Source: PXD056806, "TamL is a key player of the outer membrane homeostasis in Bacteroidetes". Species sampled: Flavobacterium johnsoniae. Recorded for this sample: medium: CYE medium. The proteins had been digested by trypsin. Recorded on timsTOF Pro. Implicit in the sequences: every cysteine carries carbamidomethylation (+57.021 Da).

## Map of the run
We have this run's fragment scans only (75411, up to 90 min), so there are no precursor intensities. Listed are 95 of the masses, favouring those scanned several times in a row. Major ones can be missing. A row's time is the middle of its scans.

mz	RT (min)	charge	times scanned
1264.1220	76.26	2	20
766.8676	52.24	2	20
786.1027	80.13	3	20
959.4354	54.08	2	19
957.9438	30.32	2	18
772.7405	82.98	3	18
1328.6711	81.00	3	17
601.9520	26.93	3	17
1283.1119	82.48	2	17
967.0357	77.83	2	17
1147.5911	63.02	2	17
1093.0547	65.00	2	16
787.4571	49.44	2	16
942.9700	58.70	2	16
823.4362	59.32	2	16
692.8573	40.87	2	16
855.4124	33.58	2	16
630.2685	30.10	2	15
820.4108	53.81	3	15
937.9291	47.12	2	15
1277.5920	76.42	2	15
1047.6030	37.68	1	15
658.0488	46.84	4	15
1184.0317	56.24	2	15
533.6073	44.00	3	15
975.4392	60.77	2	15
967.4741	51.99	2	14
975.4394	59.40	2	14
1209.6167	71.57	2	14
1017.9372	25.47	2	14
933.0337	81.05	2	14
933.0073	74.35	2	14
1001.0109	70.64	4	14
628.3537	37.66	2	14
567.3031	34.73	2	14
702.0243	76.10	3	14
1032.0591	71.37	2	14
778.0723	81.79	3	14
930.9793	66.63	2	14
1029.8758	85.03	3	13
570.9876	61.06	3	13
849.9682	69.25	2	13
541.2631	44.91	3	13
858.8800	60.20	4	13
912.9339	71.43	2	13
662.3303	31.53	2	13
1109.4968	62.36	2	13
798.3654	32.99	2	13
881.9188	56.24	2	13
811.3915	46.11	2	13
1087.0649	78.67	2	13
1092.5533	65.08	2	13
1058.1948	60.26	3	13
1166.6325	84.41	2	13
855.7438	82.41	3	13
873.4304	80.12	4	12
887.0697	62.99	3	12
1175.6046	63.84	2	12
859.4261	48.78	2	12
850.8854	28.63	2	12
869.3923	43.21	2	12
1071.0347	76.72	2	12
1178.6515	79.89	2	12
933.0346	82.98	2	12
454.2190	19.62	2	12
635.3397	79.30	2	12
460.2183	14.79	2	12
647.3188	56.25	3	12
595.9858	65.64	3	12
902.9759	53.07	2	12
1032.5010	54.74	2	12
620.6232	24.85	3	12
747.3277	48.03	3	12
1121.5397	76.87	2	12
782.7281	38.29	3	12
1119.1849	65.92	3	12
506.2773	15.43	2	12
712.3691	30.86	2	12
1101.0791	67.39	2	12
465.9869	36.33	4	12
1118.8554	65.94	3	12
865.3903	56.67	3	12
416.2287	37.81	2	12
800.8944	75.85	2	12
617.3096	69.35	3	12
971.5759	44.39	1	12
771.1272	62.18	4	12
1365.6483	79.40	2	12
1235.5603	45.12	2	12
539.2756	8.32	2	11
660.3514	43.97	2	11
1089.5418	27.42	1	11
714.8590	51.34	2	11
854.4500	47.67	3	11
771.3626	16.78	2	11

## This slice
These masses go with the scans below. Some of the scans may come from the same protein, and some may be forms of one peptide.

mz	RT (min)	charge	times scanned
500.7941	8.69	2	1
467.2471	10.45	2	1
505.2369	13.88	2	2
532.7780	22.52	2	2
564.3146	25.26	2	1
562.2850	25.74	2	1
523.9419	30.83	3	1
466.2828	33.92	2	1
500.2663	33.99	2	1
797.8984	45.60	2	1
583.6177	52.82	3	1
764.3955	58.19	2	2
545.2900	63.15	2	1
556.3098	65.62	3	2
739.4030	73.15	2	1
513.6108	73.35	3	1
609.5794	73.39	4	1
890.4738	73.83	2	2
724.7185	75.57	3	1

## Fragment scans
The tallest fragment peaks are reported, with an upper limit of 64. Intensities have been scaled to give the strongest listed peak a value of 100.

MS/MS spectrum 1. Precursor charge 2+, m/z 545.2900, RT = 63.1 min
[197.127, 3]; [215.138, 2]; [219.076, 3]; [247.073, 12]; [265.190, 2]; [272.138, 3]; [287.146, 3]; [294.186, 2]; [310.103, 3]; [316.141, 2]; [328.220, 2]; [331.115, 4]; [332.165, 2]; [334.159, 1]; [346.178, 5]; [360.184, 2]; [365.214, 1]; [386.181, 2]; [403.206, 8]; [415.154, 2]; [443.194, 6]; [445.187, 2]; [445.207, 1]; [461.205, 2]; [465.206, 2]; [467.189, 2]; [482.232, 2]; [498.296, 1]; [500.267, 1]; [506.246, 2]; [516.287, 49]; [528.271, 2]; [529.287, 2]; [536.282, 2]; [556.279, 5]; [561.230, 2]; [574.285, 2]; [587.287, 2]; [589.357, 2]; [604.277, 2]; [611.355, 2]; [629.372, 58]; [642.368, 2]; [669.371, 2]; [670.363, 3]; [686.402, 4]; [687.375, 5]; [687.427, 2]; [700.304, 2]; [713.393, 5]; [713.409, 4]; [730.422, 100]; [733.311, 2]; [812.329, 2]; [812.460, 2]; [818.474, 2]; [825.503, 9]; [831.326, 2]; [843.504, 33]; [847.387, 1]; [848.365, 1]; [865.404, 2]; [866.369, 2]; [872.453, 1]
Labelled peaks:
  197.127 int. IT-H2O
  215.138 int. IT
  219.076 a(2)+
  247.073 b(2)+
  272.138 y(2)-NH3+
  328.220 int. ITL
  332.165 a(3)+
  346.178 int. MIT
  386.181 y(3)-NH3+
  403.206 y(3)+
  443.194 b(4)-H2O+
  461.205 b(4)+
  516.287 y(4)+
  536.282 parent-H2O++
  556.279 b(5)-H2O+
  574.285 b(5)+
  629.372 y(5)+
  669.371 b(6)-H2O+
  687.375 b(6)+
  713.393 y(6)-NH3+
  730.422 y(6)+
  825.503 y(7)-H2O+
  843.504 y(7)+
Peptide matches:
#1 DMITLLNNR | 0.99
Source protein: non-specific protein-tyrosine kinase (wzc, A5FN22)

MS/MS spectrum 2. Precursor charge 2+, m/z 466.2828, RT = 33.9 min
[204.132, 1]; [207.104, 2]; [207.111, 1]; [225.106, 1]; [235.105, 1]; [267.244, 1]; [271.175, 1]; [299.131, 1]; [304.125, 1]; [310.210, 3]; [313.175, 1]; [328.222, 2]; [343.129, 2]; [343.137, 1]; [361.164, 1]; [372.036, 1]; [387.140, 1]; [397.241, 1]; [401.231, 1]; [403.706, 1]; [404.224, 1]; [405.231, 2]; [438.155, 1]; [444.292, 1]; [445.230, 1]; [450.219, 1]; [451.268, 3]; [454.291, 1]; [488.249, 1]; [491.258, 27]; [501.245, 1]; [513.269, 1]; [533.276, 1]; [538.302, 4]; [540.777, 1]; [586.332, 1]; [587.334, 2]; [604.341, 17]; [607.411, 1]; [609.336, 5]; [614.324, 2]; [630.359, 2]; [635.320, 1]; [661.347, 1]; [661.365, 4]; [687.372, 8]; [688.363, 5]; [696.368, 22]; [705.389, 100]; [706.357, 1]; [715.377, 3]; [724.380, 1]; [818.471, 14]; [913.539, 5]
Labelled peaks:
  310.210 b(3)-H2O+
  328.222 b(3)+
  401.231 y(7)-NH3++
  404.224 y(3)+
  491.258 y(4)+
  586.332 y(5)-H2O+
  604.341 y(5)+
  687.372 y(6)-H2O+
  688.363 y(6)-NH3+
  705.389 y(6)+
  818.471 y(7)+
Peptide matches:
#1 LITLSTQR | 0.99
Source protein: non-specific protein-tyrosine kinase (wzc, A5FN22)

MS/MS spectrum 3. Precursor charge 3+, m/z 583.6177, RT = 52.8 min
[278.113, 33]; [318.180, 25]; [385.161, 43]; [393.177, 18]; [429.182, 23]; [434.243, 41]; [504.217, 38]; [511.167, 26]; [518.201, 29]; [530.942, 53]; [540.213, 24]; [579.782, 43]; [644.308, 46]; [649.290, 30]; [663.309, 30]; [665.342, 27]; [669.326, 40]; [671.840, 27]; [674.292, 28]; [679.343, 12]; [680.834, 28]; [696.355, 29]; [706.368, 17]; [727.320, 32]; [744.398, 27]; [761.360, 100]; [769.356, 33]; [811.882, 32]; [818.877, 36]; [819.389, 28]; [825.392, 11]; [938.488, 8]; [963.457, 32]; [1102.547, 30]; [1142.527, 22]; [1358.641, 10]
Labelled peaks:
  579.782 y(9)++
  644.308 y(10)++
  679.343 y(5)-NH3+
  696.355 y(5)+
  761.360 y(12)++
  825.392 y(6)+
  938.488 y(7)+
  1358.641 y(11)+
Peptide matches:
#1 INYAEGYLEKYEEK | 0.99
Source protein: Beta-glucosidase (SAMN05444388_10933, A0A1M5RWC7)

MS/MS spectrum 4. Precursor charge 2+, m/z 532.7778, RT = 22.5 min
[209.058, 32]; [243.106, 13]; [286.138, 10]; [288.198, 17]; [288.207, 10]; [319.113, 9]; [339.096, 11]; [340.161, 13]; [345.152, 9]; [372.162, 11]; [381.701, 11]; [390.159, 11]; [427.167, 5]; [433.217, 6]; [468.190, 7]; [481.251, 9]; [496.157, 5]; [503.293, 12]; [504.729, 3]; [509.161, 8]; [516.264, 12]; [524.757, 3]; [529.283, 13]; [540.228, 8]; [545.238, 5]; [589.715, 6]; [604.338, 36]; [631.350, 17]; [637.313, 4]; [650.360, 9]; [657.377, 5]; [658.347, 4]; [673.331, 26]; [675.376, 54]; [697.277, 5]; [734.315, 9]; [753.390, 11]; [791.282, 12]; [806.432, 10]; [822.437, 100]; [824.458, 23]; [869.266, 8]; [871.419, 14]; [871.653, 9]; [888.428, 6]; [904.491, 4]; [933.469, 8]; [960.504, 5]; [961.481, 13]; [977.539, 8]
Labelled peaks:
  243.106 b(2)+
  288.207 y(2)+
  372.162 b(3)-H2O+
  503.293 y(4)+
  545.238 b(5)-NH3+
  604.338 y(5)+
  657.377 y(6)-H2O+
  658.347 y(6)-NH3+
  675.376 y(6)+
  822.437 y(7)+
  933.469 y(8)-NH3+
Peptide matches:
#1 NQFATNTIR | 0.99
Source protein: non-specific protein-tyrosine kinase (wzc, A5FN22)

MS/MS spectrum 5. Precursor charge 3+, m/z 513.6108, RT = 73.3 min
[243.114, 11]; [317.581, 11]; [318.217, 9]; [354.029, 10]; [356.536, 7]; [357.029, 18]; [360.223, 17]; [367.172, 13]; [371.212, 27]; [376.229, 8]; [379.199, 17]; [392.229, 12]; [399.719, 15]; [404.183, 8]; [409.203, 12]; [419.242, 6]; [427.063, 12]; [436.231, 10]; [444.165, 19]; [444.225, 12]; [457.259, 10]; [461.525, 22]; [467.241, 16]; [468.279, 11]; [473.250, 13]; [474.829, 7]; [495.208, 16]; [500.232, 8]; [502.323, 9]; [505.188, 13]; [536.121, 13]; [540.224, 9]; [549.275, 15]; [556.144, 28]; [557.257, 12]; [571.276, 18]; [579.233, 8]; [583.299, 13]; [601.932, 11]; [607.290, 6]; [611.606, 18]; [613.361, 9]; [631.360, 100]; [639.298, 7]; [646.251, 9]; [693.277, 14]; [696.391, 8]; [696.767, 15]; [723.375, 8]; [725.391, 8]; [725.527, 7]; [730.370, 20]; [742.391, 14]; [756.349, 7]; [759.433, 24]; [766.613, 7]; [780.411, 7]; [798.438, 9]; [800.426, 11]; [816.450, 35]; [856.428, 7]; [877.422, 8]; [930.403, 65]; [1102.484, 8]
Labelled peaks:
  371.212 y(6)-H2O++
  399.719 y(7)-H2O++
  473.250 y(8)-H2O++
  502.323 y(4)+
  613.361 y(5)-H2O+
  631.360 y(5)+
  723.375 b(6)+
  742.391 y(6)-NH3+
  759.433 y(6)+
  780.411 b(7)+
  798.438 y(7)-H2O+
  816.450 y(7)+
Peptide matches:
#1 DLHLPFGQEELIK | 0.90
Source protein: Beta-glucosidase (SAMN05444388_10933, A0A1M5RWC7)

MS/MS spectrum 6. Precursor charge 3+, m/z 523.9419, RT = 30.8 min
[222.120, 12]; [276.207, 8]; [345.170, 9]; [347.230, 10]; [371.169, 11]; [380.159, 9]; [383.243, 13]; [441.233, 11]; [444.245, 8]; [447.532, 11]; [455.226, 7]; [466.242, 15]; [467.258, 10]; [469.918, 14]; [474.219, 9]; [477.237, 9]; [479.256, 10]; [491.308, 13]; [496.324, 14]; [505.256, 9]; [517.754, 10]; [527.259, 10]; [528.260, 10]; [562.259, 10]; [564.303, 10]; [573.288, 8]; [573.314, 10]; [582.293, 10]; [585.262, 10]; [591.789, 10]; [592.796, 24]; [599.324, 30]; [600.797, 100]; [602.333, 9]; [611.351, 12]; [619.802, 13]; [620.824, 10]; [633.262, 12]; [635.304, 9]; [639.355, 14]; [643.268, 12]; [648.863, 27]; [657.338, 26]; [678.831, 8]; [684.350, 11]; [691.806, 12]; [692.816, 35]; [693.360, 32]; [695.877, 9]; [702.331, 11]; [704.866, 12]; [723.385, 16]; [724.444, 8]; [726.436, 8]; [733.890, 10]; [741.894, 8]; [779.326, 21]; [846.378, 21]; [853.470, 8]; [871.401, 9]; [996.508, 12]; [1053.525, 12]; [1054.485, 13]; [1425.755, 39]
Labelled peaks:
  383.243 y(3)+
  444.245 int. VSEK
  474.219 int. SEKE
  496.324 y(4)+
  599.324 y(10)++
  611.351 y(5)+
  648.863 y(11)++
  704.866 y(12)-NH3++
  724.444 y(6)+
  741.894 y(13)++
  846.378 b(8)+
  853.470 y(7)+
  1425.755 y(12)+
Peptide matches:
#1 SGEVSEKEIDLHVK | 0.99
Source protein: Beta-glucosidase (SAMN05444388_10933, A0A1M5RWC7)

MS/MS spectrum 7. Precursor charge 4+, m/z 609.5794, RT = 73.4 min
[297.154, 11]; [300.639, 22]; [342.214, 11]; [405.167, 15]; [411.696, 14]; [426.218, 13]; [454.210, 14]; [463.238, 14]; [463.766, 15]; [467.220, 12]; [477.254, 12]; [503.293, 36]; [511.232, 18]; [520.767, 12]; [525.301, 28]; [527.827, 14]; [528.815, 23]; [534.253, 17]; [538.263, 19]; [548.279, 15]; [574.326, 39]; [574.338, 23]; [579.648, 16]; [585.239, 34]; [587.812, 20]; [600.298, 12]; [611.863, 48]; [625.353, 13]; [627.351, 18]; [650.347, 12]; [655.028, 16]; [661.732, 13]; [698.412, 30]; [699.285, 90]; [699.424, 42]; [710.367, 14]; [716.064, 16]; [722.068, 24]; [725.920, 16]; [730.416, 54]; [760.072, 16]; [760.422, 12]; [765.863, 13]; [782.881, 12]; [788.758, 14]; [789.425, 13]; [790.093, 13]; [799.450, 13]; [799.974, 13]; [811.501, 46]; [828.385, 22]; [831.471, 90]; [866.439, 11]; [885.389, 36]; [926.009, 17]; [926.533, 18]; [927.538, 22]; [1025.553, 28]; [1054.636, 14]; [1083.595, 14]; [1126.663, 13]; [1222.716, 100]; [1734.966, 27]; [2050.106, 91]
Labelled peaks:
  463.766 y(10)++
  525.301 int. PAKDI
  527.827 y(11)++
  611.863 y(13)++
  655.028 y(19)+++
  698.412 y(8)+
  725.920 y(15)++
  788.758 y(23)+++
  799.450 y(16)++
  811.501 y(9)+
  926.533 y(10)+
  1025.553 y(20)++
  1054.636 y(11)+
  1222.716 y(13)+
  1734.966 y(17)+
  2050.106 y(20)+
Peptide matches:
#1 ASNLSDIHFIDPAKDIGGGLIGPK | 0.90
Source protein: non-specific protein-tyrosine kinase (wzc, A5FN22)
Likely co-fragmented peptide: HNFGENVSLTGVAGGTIR [z=3] - y(5)+ 503.293, b(5)+ 585.239, b(6)+ 699.285, y(9)+ 831.471, b(8)+ 885.389

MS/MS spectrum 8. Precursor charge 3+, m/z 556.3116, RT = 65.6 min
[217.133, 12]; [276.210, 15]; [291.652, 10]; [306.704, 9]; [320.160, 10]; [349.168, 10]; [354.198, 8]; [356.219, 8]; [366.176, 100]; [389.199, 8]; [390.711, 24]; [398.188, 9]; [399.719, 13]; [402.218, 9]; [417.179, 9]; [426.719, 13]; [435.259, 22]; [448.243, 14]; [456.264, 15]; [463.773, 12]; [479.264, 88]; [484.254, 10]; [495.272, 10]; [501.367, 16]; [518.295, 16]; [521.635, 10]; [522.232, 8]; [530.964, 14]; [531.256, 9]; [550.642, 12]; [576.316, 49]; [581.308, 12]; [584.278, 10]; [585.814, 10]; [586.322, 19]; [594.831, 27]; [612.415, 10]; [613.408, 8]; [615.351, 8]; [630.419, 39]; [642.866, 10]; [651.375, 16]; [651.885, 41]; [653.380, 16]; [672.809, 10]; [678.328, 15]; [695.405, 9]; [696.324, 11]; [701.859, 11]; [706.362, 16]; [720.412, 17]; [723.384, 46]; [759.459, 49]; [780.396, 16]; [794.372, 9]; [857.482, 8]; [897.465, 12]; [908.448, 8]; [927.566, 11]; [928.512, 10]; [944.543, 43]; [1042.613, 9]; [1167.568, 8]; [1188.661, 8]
Against scan 5, this peptide measures about 128.10 Da heavier. Shared peaks include scan 5's b(6)+ and b(7)+. Shifted by that mass: scan 5's y(4)+ to 630.419 (y(5)+ here), y(5)+ to 759.459 (y(6)+ here), y(7)+ to 944.543 (y(8)+ here).
Labelled peaks:
  306.704 y(5)-H2O++
  356.219 int. ELI
  366.176 b(3)+
  390.711 b(7)++
  435.259 y(7)-H2O++
  463.773 y(8)-H2O++
  479.264 b(4)+
  495.272 int. HLPF
  501.367 y(4)+
  550.642 parent-NH3+++
  576.316 b(5)+
  586.322 y(10)-NH3++
  594.831 y(10)++
  612.415 y(5)-H2O+
  630.419 y(5)+
  642.866 y(11)-NH3++
  651.375 y(11)++
  723.384 b(6)+
  759.459 y(6)+
  780.396 b(7)+
  908.448 b(8)+
  944.543 y(8)+
  1188.661 y(10)+
Peptide matches:
#1 DLHLPFGQEELIKK | 0.99
Source protein: Beta-glucosidase (SAMN05444388_10933, A0A1M5RWC7)

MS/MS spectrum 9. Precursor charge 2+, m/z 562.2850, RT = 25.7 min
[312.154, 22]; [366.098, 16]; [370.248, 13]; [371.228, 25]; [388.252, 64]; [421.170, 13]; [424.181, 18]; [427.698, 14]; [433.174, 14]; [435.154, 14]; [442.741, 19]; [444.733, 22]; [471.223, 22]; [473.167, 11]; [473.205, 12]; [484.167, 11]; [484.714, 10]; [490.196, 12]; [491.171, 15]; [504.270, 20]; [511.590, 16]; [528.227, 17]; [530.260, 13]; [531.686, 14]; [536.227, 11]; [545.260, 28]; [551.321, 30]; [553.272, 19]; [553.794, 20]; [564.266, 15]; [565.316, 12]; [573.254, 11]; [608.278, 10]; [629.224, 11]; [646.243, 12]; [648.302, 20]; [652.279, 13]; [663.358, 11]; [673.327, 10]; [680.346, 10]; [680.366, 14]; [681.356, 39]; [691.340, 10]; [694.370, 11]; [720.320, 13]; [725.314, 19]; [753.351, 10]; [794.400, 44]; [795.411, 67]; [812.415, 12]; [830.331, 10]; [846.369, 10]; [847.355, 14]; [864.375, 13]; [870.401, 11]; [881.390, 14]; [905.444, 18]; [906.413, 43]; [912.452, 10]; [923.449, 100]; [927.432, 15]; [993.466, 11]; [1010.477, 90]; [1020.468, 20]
Labelled peaks:
  312.154 b(3)-H2O+
  370.248 y(3)-H2O+
  371.228 y(3)-NH3+
  388.252 y(3)+
  421.170 int. EYQ
  545.260 a(5)+
  551.321 y(4)+
  553.272 parent-H2O++
  573.254 b(5)+
  680.366 y(5)+
  794.400 y(6)+
  846.369 b(7)-H2O+
  847.355 b(7)-NH3+
  864.375 b(7)+
  905.444 y(7)-H2O+
  906.413 y(7)-NH3+
  923.449 y(7)+
  993.466 y(8)-NH3+
  1010.477 y(8)+
Peptide matches:
#1 LSENEYQIK | 0.99
Source protein: non-specific protein-tyrosine kinase (wzc, A5FN22)

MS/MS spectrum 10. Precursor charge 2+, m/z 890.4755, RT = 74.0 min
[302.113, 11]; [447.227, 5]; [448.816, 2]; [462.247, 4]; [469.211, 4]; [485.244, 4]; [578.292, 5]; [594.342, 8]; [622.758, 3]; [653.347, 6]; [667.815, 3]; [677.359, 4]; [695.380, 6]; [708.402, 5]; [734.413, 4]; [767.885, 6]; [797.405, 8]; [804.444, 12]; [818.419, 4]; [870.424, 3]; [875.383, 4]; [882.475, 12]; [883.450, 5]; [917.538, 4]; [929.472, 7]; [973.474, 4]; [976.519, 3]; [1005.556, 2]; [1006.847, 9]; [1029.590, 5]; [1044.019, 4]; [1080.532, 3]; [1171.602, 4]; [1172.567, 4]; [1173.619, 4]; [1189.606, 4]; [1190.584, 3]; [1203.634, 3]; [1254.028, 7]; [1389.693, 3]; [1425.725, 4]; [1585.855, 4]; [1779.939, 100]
Labelled peaks:
  447.227 y(3)+
  804.444 y(6)+
  917.538 y(7)+
  976.519 b(9)+
  1203.634 y(10)+
  1389.693 y(12)+
  1779.939 parent+
Peptide matches:
#1 YKVGEQASLPFLNWK | 0.90
Source protein: non-specific protein-tyrosine kinase (wzc, A5FN22)

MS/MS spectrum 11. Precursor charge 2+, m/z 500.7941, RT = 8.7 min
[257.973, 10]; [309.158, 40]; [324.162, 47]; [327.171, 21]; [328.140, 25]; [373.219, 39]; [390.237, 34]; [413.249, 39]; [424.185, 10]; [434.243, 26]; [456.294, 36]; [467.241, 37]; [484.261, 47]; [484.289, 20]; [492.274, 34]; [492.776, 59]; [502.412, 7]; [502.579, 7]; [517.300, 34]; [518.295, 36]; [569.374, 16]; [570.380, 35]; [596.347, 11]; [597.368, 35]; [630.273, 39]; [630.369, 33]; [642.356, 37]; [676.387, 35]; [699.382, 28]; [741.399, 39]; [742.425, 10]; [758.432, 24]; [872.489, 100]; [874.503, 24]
Labelled peaks:
  456.294 a(4)+
  484.289 b(4)+
  492.274 parent-NH3++
  517.300 y(4)+
  569.374 a(5)+
  597.368 b(5)+
  758.432 y(6)+
  872.489 y(7)+
Peptide matches:
#1 KNQILEQK | 0.60
#2 anything else | 0.40
Source protein: D-methionine transport system permease protein MetI (SAMN05444388_11835, A0A1M6ZTM9), if the peptide is right

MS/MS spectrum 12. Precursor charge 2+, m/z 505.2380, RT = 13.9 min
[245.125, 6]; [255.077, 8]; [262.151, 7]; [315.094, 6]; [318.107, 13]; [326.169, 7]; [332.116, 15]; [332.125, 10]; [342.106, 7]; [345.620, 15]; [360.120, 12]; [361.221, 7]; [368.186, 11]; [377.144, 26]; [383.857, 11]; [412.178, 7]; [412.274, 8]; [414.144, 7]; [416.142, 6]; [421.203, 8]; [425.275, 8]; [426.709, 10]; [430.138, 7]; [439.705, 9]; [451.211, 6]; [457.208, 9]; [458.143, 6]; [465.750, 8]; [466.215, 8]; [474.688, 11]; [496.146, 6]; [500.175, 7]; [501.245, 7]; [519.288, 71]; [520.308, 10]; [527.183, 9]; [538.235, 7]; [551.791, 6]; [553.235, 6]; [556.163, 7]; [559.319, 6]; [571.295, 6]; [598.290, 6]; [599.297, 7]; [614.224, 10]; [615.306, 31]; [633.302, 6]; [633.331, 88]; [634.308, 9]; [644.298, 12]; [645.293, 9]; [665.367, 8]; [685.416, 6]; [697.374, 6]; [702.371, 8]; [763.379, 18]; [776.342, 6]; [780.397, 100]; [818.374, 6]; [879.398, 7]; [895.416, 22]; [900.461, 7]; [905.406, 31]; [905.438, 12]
Labelled peaks:
  245.125 y(2)-NH3+
  262.151 y(2)+
  360.120 b(3)-NH3+
  361.221 y(3)+
  377.144 b(3)+
  439.705 y(8)-NH3++
  519.288 y(5)+
  633.331 y(6)+
  763.379 y(7)-NH3+
  780.397 y(7)+
Peptide matches:
#1 NDFNGTVSR | 0.99
Source protein: non-specific protein-tyrosine kinase (wzc, A5FN22)

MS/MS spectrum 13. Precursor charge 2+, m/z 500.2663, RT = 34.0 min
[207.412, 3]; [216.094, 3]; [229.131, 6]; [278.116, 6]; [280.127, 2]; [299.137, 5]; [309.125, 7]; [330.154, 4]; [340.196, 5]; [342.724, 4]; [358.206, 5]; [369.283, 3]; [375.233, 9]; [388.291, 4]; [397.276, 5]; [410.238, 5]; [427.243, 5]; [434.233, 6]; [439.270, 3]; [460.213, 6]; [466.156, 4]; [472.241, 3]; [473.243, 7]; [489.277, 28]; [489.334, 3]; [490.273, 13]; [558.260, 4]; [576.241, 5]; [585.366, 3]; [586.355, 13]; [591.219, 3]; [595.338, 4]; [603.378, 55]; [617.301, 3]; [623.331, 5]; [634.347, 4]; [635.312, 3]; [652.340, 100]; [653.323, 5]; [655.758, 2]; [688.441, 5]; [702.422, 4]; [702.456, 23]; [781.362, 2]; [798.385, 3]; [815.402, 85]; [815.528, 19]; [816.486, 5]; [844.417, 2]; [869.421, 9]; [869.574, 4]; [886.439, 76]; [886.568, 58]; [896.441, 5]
Labelled peaks:
  358.206 y(3)-NH3+
  375.233 y(3)+
  489.277 y(4)+
  635.312 y(5)-NH3+
  652.340 y(5)+
  815.402 y(6)+
  886.439 y(7)+
Peptide matches:
#1 IAYYNSLR | 0.99
Source protein: non-specific protein-tyrosine kinase (wzc, A5FN22)

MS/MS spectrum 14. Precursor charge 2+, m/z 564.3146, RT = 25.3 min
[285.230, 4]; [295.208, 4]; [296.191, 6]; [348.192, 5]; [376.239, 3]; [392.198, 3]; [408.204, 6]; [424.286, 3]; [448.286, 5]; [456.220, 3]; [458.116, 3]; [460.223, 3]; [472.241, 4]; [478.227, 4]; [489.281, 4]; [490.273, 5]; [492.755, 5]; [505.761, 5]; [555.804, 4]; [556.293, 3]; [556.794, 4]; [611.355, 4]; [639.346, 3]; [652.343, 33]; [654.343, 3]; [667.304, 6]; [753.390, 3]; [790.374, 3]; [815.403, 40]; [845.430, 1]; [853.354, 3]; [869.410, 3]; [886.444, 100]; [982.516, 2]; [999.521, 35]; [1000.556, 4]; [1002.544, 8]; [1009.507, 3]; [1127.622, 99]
Against scan 13, this peptide measures about 128.10 Da heavier. Shared peaks include scan 13's y(4)+, y(5)+, y(6)+ and y(7)+.
Labelled peaks:
  285.230 a(3)+
  295.208 b(3)-H2O+
  296.191 b(3)-NH3+
  348.192 int. IAY
  408.204 y(6)++
  478.227 int. YNSL
  489.281 y(4)+
  555.804 parent-NH3++
  611.355 a(5)+
  639.346 b(5)+
  652.343 y(5)+
  753.390 b(6)+
  815.403 y(6)+
  869.410 y(7)-NH3+
  886.444 y(7)+
  999.521 y(8)+
  1127.622 parent+
Peptide matches:
#1 KIAYYNSLR | 0.99
Source protein: non-specific protein-tyrosine kinase (wzc, A5FN22)

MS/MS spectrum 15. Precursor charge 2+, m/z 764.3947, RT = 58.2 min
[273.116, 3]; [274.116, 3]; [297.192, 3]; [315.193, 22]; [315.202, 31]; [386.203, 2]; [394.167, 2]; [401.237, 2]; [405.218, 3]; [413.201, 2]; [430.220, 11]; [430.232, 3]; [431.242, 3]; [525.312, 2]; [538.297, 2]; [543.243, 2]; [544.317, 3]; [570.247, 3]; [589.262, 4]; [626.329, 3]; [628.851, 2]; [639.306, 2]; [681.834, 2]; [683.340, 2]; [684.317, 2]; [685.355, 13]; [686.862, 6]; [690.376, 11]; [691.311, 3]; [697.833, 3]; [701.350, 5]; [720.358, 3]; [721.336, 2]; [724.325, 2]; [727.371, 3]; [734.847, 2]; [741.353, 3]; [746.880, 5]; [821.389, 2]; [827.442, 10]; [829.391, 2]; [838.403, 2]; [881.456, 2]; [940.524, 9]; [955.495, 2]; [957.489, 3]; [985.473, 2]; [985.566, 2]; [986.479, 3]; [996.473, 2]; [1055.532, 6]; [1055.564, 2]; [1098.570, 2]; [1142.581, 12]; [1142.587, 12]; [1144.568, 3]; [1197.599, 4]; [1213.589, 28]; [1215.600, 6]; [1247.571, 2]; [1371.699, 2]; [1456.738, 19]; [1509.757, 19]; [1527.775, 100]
Compared with scan 7, the neutral mass is about 907.51 Da lighter. Moved by the same mass: scan 7's y(13)+ to 315.202 (y(3)+ here), y(17)+ to 827.442 (y(7)+ here), y(20)+ to 1142.587 (y(10)+ here).
Labelled peaks:
  273.116 b(3)+
  297.192 y(3)-H2O+
  315.202 y(3)+
  386.203 b(4)+
  405.218 y(7)-H2O++
  413.201 y(4)-NH3+
  430.232 y(4)+
  525.312 y(5)-H2O+
  570.247 b(6)-H2O+
  683.340 b(7)-H2O+
  684.317 b(7)-NH3+
  685.355 y(12)++
  690.376 y(6)+
  701.350 b(7)+
  720.358 y(13)-NH3++
  821.389 b(8)-NH3+
  827.442 y(7)+
  838.403 b(8)+
  940.524 y(8)+
  985.473 b(9)+
  1055.564 y(9)+
  1098.570 b(10)+
  1142.587 y(10)+
  1213.589 b(11)+
  1456.738 y(13)+
  1527.775 parent+
Peptide matches:
#1 ASNLSDIHFIDPAK | 0.99
Source protein: non-specific protein-tyrosine kinase (wzc, A5FN22)

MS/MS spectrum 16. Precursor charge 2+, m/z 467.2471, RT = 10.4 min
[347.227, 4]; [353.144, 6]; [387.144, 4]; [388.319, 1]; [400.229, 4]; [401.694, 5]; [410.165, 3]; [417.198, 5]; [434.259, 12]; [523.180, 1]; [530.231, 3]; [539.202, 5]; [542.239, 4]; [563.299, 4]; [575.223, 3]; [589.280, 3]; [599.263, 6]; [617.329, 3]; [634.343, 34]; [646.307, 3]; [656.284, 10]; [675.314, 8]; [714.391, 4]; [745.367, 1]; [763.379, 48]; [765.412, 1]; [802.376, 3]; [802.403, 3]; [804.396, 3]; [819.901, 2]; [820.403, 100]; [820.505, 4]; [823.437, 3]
Labelled peaks:
  347.227 y(3)+
  401.694 y(8)-H2O++
  417.198 int. ESTV
  434.259 y(4)+
  563.299 y(5)+
  634.343 y(6)+
  745.367 y(7)-H2O+
  763.379 y(7)+
  820.403 y(8)+
Peptide matches:
#1 IGEAESTVK | 0.99
Source protein: non-specific protein-tyrosine kinase (wzc, A5FN22)

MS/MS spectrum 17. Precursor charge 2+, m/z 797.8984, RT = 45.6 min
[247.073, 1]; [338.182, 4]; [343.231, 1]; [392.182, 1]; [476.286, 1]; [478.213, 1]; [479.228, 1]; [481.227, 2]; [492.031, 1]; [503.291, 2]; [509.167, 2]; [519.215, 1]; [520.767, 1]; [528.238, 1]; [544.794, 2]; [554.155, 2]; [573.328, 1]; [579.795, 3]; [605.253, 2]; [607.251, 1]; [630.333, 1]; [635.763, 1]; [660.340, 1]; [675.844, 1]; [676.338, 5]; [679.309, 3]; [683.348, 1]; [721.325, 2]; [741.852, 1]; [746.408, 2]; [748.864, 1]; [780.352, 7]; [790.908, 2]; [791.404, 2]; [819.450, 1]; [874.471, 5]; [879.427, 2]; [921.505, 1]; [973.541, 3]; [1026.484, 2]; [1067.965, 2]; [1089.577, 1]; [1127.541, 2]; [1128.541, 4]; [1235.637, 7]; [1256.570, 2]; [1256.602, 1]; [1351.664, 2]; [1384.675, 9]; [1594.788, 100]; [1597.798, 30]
Labelled peaks:
  503.291 y(4)+
  544.794 y(9)++
  675.844 y(11)++
  721.325 b(6)+
  746.408 y(6)+
  874.471 y(7)+
  973.541 y(8)+
  1235.637 y(10)+
  1594.788 parent+
Peptide matches:
#1 IMDFDVQKDQVTR | 0.90
Source protein: non-specific protein-tyrosine kinase (wzc, A5FN22)

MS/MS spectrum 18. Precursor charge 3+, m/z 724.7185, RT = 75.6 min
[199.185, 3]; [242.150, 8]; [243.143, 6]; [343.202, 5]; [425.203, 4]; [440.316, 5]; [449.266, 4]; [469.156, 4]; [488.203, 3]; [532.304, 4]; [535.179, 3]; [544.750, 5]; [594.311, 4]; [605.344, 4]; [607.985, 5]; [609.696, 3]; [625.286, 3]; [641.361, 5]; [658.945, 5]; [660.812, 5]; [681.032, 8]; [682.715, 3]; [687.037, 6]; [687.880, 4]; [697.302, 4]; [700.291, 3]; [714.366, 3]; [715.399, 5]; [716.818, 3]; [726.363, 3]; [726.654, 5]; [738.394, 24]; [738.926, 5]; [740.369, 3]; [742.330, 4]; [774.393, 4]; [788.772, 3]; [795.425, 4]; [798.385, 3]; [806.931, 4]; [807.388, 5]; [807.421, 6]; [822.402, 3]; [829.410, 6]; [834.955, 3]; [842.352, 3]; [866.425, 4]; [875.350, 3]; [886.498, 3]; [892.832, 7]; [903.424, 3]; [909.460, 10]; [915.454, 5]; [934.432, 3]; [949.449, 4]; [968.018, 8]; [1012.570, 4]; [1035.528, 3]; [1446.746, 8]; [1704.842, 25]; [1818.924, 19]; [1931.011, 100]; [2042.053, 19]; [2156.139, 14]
Labelled peaks:
  242.150 b(2)+
  738.394 y(12)++
  909.460 y(15)++
  1704.842 y(14)+
  1931.011 y(16)+
  2042.053 y(17)-NH3+
Peptide matches:
#1 LQIIDNPGFYIGKEYFVR | 0.60
#2 anything else | 0.40
Source protein: non-specific protein-tyrosine kinase (wzc, A5FN22), if the peptide is right

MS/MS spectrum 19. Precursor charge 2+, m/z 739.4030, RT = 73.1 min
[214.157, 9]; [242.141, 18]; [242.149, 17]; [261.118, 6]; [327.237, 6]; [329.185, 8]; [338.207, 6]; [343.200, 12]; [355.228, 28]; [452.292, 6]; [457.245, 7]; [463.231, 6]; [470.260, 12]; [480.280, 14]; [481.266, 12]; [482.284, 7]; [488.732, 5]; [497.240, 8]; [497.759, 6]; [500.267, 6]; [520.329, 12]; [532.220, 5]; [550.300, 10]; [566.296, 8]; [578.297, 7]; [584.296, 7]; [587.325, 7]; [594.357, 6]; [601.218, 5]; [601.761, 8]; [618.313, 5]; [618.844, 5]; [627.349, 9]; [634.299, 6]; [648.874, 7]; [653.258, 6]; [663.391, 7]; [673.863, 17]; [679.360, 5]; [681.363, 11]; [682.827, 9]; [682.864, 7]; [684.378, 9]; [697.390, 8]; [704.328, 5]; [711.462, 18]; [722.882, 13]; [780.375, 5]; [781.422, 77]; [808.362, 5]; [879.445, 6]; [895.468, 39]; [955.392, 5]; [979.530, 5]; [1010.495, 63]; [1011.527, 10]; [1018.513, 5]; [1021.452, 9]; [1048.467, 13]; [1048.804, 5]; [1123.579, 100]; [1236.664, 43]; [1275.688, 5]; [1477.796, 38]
Labelled peaks:
  214.157 a(2)+
  242.149 b(2)+
  327.237 a(3)+
  338.207 b(3)-NH3+
  355.228 b(3)+
  470.260 int. QIID
  480.280 y(4)+
  497.240 y(9)-NH3++
  578.297 int. PGFYI
  618.844 y(11)++
  627.349 y(5)+
  673.863 y(12)-H2O++
  682.864 y(12)++
  684.378 y(6)+
  697.390 b(6)+
  781.422 y(7)+
  895.468 y(8)+
  1010.495 y(9)+
  1123.579 y(10)+
  1236.664 y(11)+
  1477.796 parent+
Peptide matches:
#1 LQIIDNPGFYIGK | 0.99
Source protein: non-specific protein-tyrosine kinase (wzc, A5FN22)

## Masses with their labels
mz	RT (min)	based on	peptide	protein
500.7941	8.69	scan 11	KNQILEQK (uncertain)	D-methionine transport system permease protein MetI (A0A1M6ZTM9), if the peptide is right
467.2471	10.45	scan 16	IGEAESTVK	wzc
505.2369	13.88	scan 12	NDFNGTVSR	wzc
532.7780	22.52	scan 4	NQFATNTIR	wzc
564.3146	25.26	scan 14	KIAYYNSLR	wzc
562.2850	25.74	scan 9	LSENEYQIK	wzc
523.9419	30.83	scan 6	SGEVSEKEIDLHVK	Beta-glucosidase (A0A1M5RWC7)
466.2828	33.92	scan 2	LITLSTQR	wzc
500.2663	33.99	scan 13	IAYYNSLR	wzc
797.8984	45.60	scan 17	IMDFDVQKDQVTR	wzc
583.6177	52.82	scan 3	INYAEGYLEKYEEK	Beta-glucosidase (A0A1M5RWC7)
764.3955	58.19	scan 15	ASNLSDIHFIDPAK	wzc
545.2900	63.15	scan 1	DMITLLNNR	wzc
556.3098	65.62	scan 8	DLHLPFGQEELIKK	Beta-glucosidase (A0A1M5RWC7)
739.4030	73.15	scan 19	LQIIDNPGFYIGK	wzc
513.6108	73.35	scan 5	DLHLPFGQEELIK	Beta-glucosidase (A0A1M5RWC7)
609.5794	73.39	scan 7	ASNLSDIHFIDPAKDIGGGLIGPK	wzc
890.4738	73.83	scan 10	YKVGEQASLPFLNWK	wzc
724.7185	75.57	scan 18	LQIIDNPGFYIGKEYFVR (uncertain)	wzc, if the peptide is right

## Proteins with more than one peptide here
- Scans 1, 2, 4, 7, 9, 10, 12, 13, 14, 15, 16, 17 and 19: 13 peptides of non-specific protein-tyrosine kinase (wzc, A5FN22). These scans cover residues 151-159, 191-218, 225-233, 281-289, 332-353, 385-392, 441-449, 487-510 and 749-757 of its 815 residues. Scan 18 may belong here too.
- Scans 3, 5, 6 and 8: 4 peptides of Beta-glucosidase (SAMN05444388_10933, A0A1M5RWC7). These scans cover residues 317-330, 431-444 and 500-513 of its 745 residues.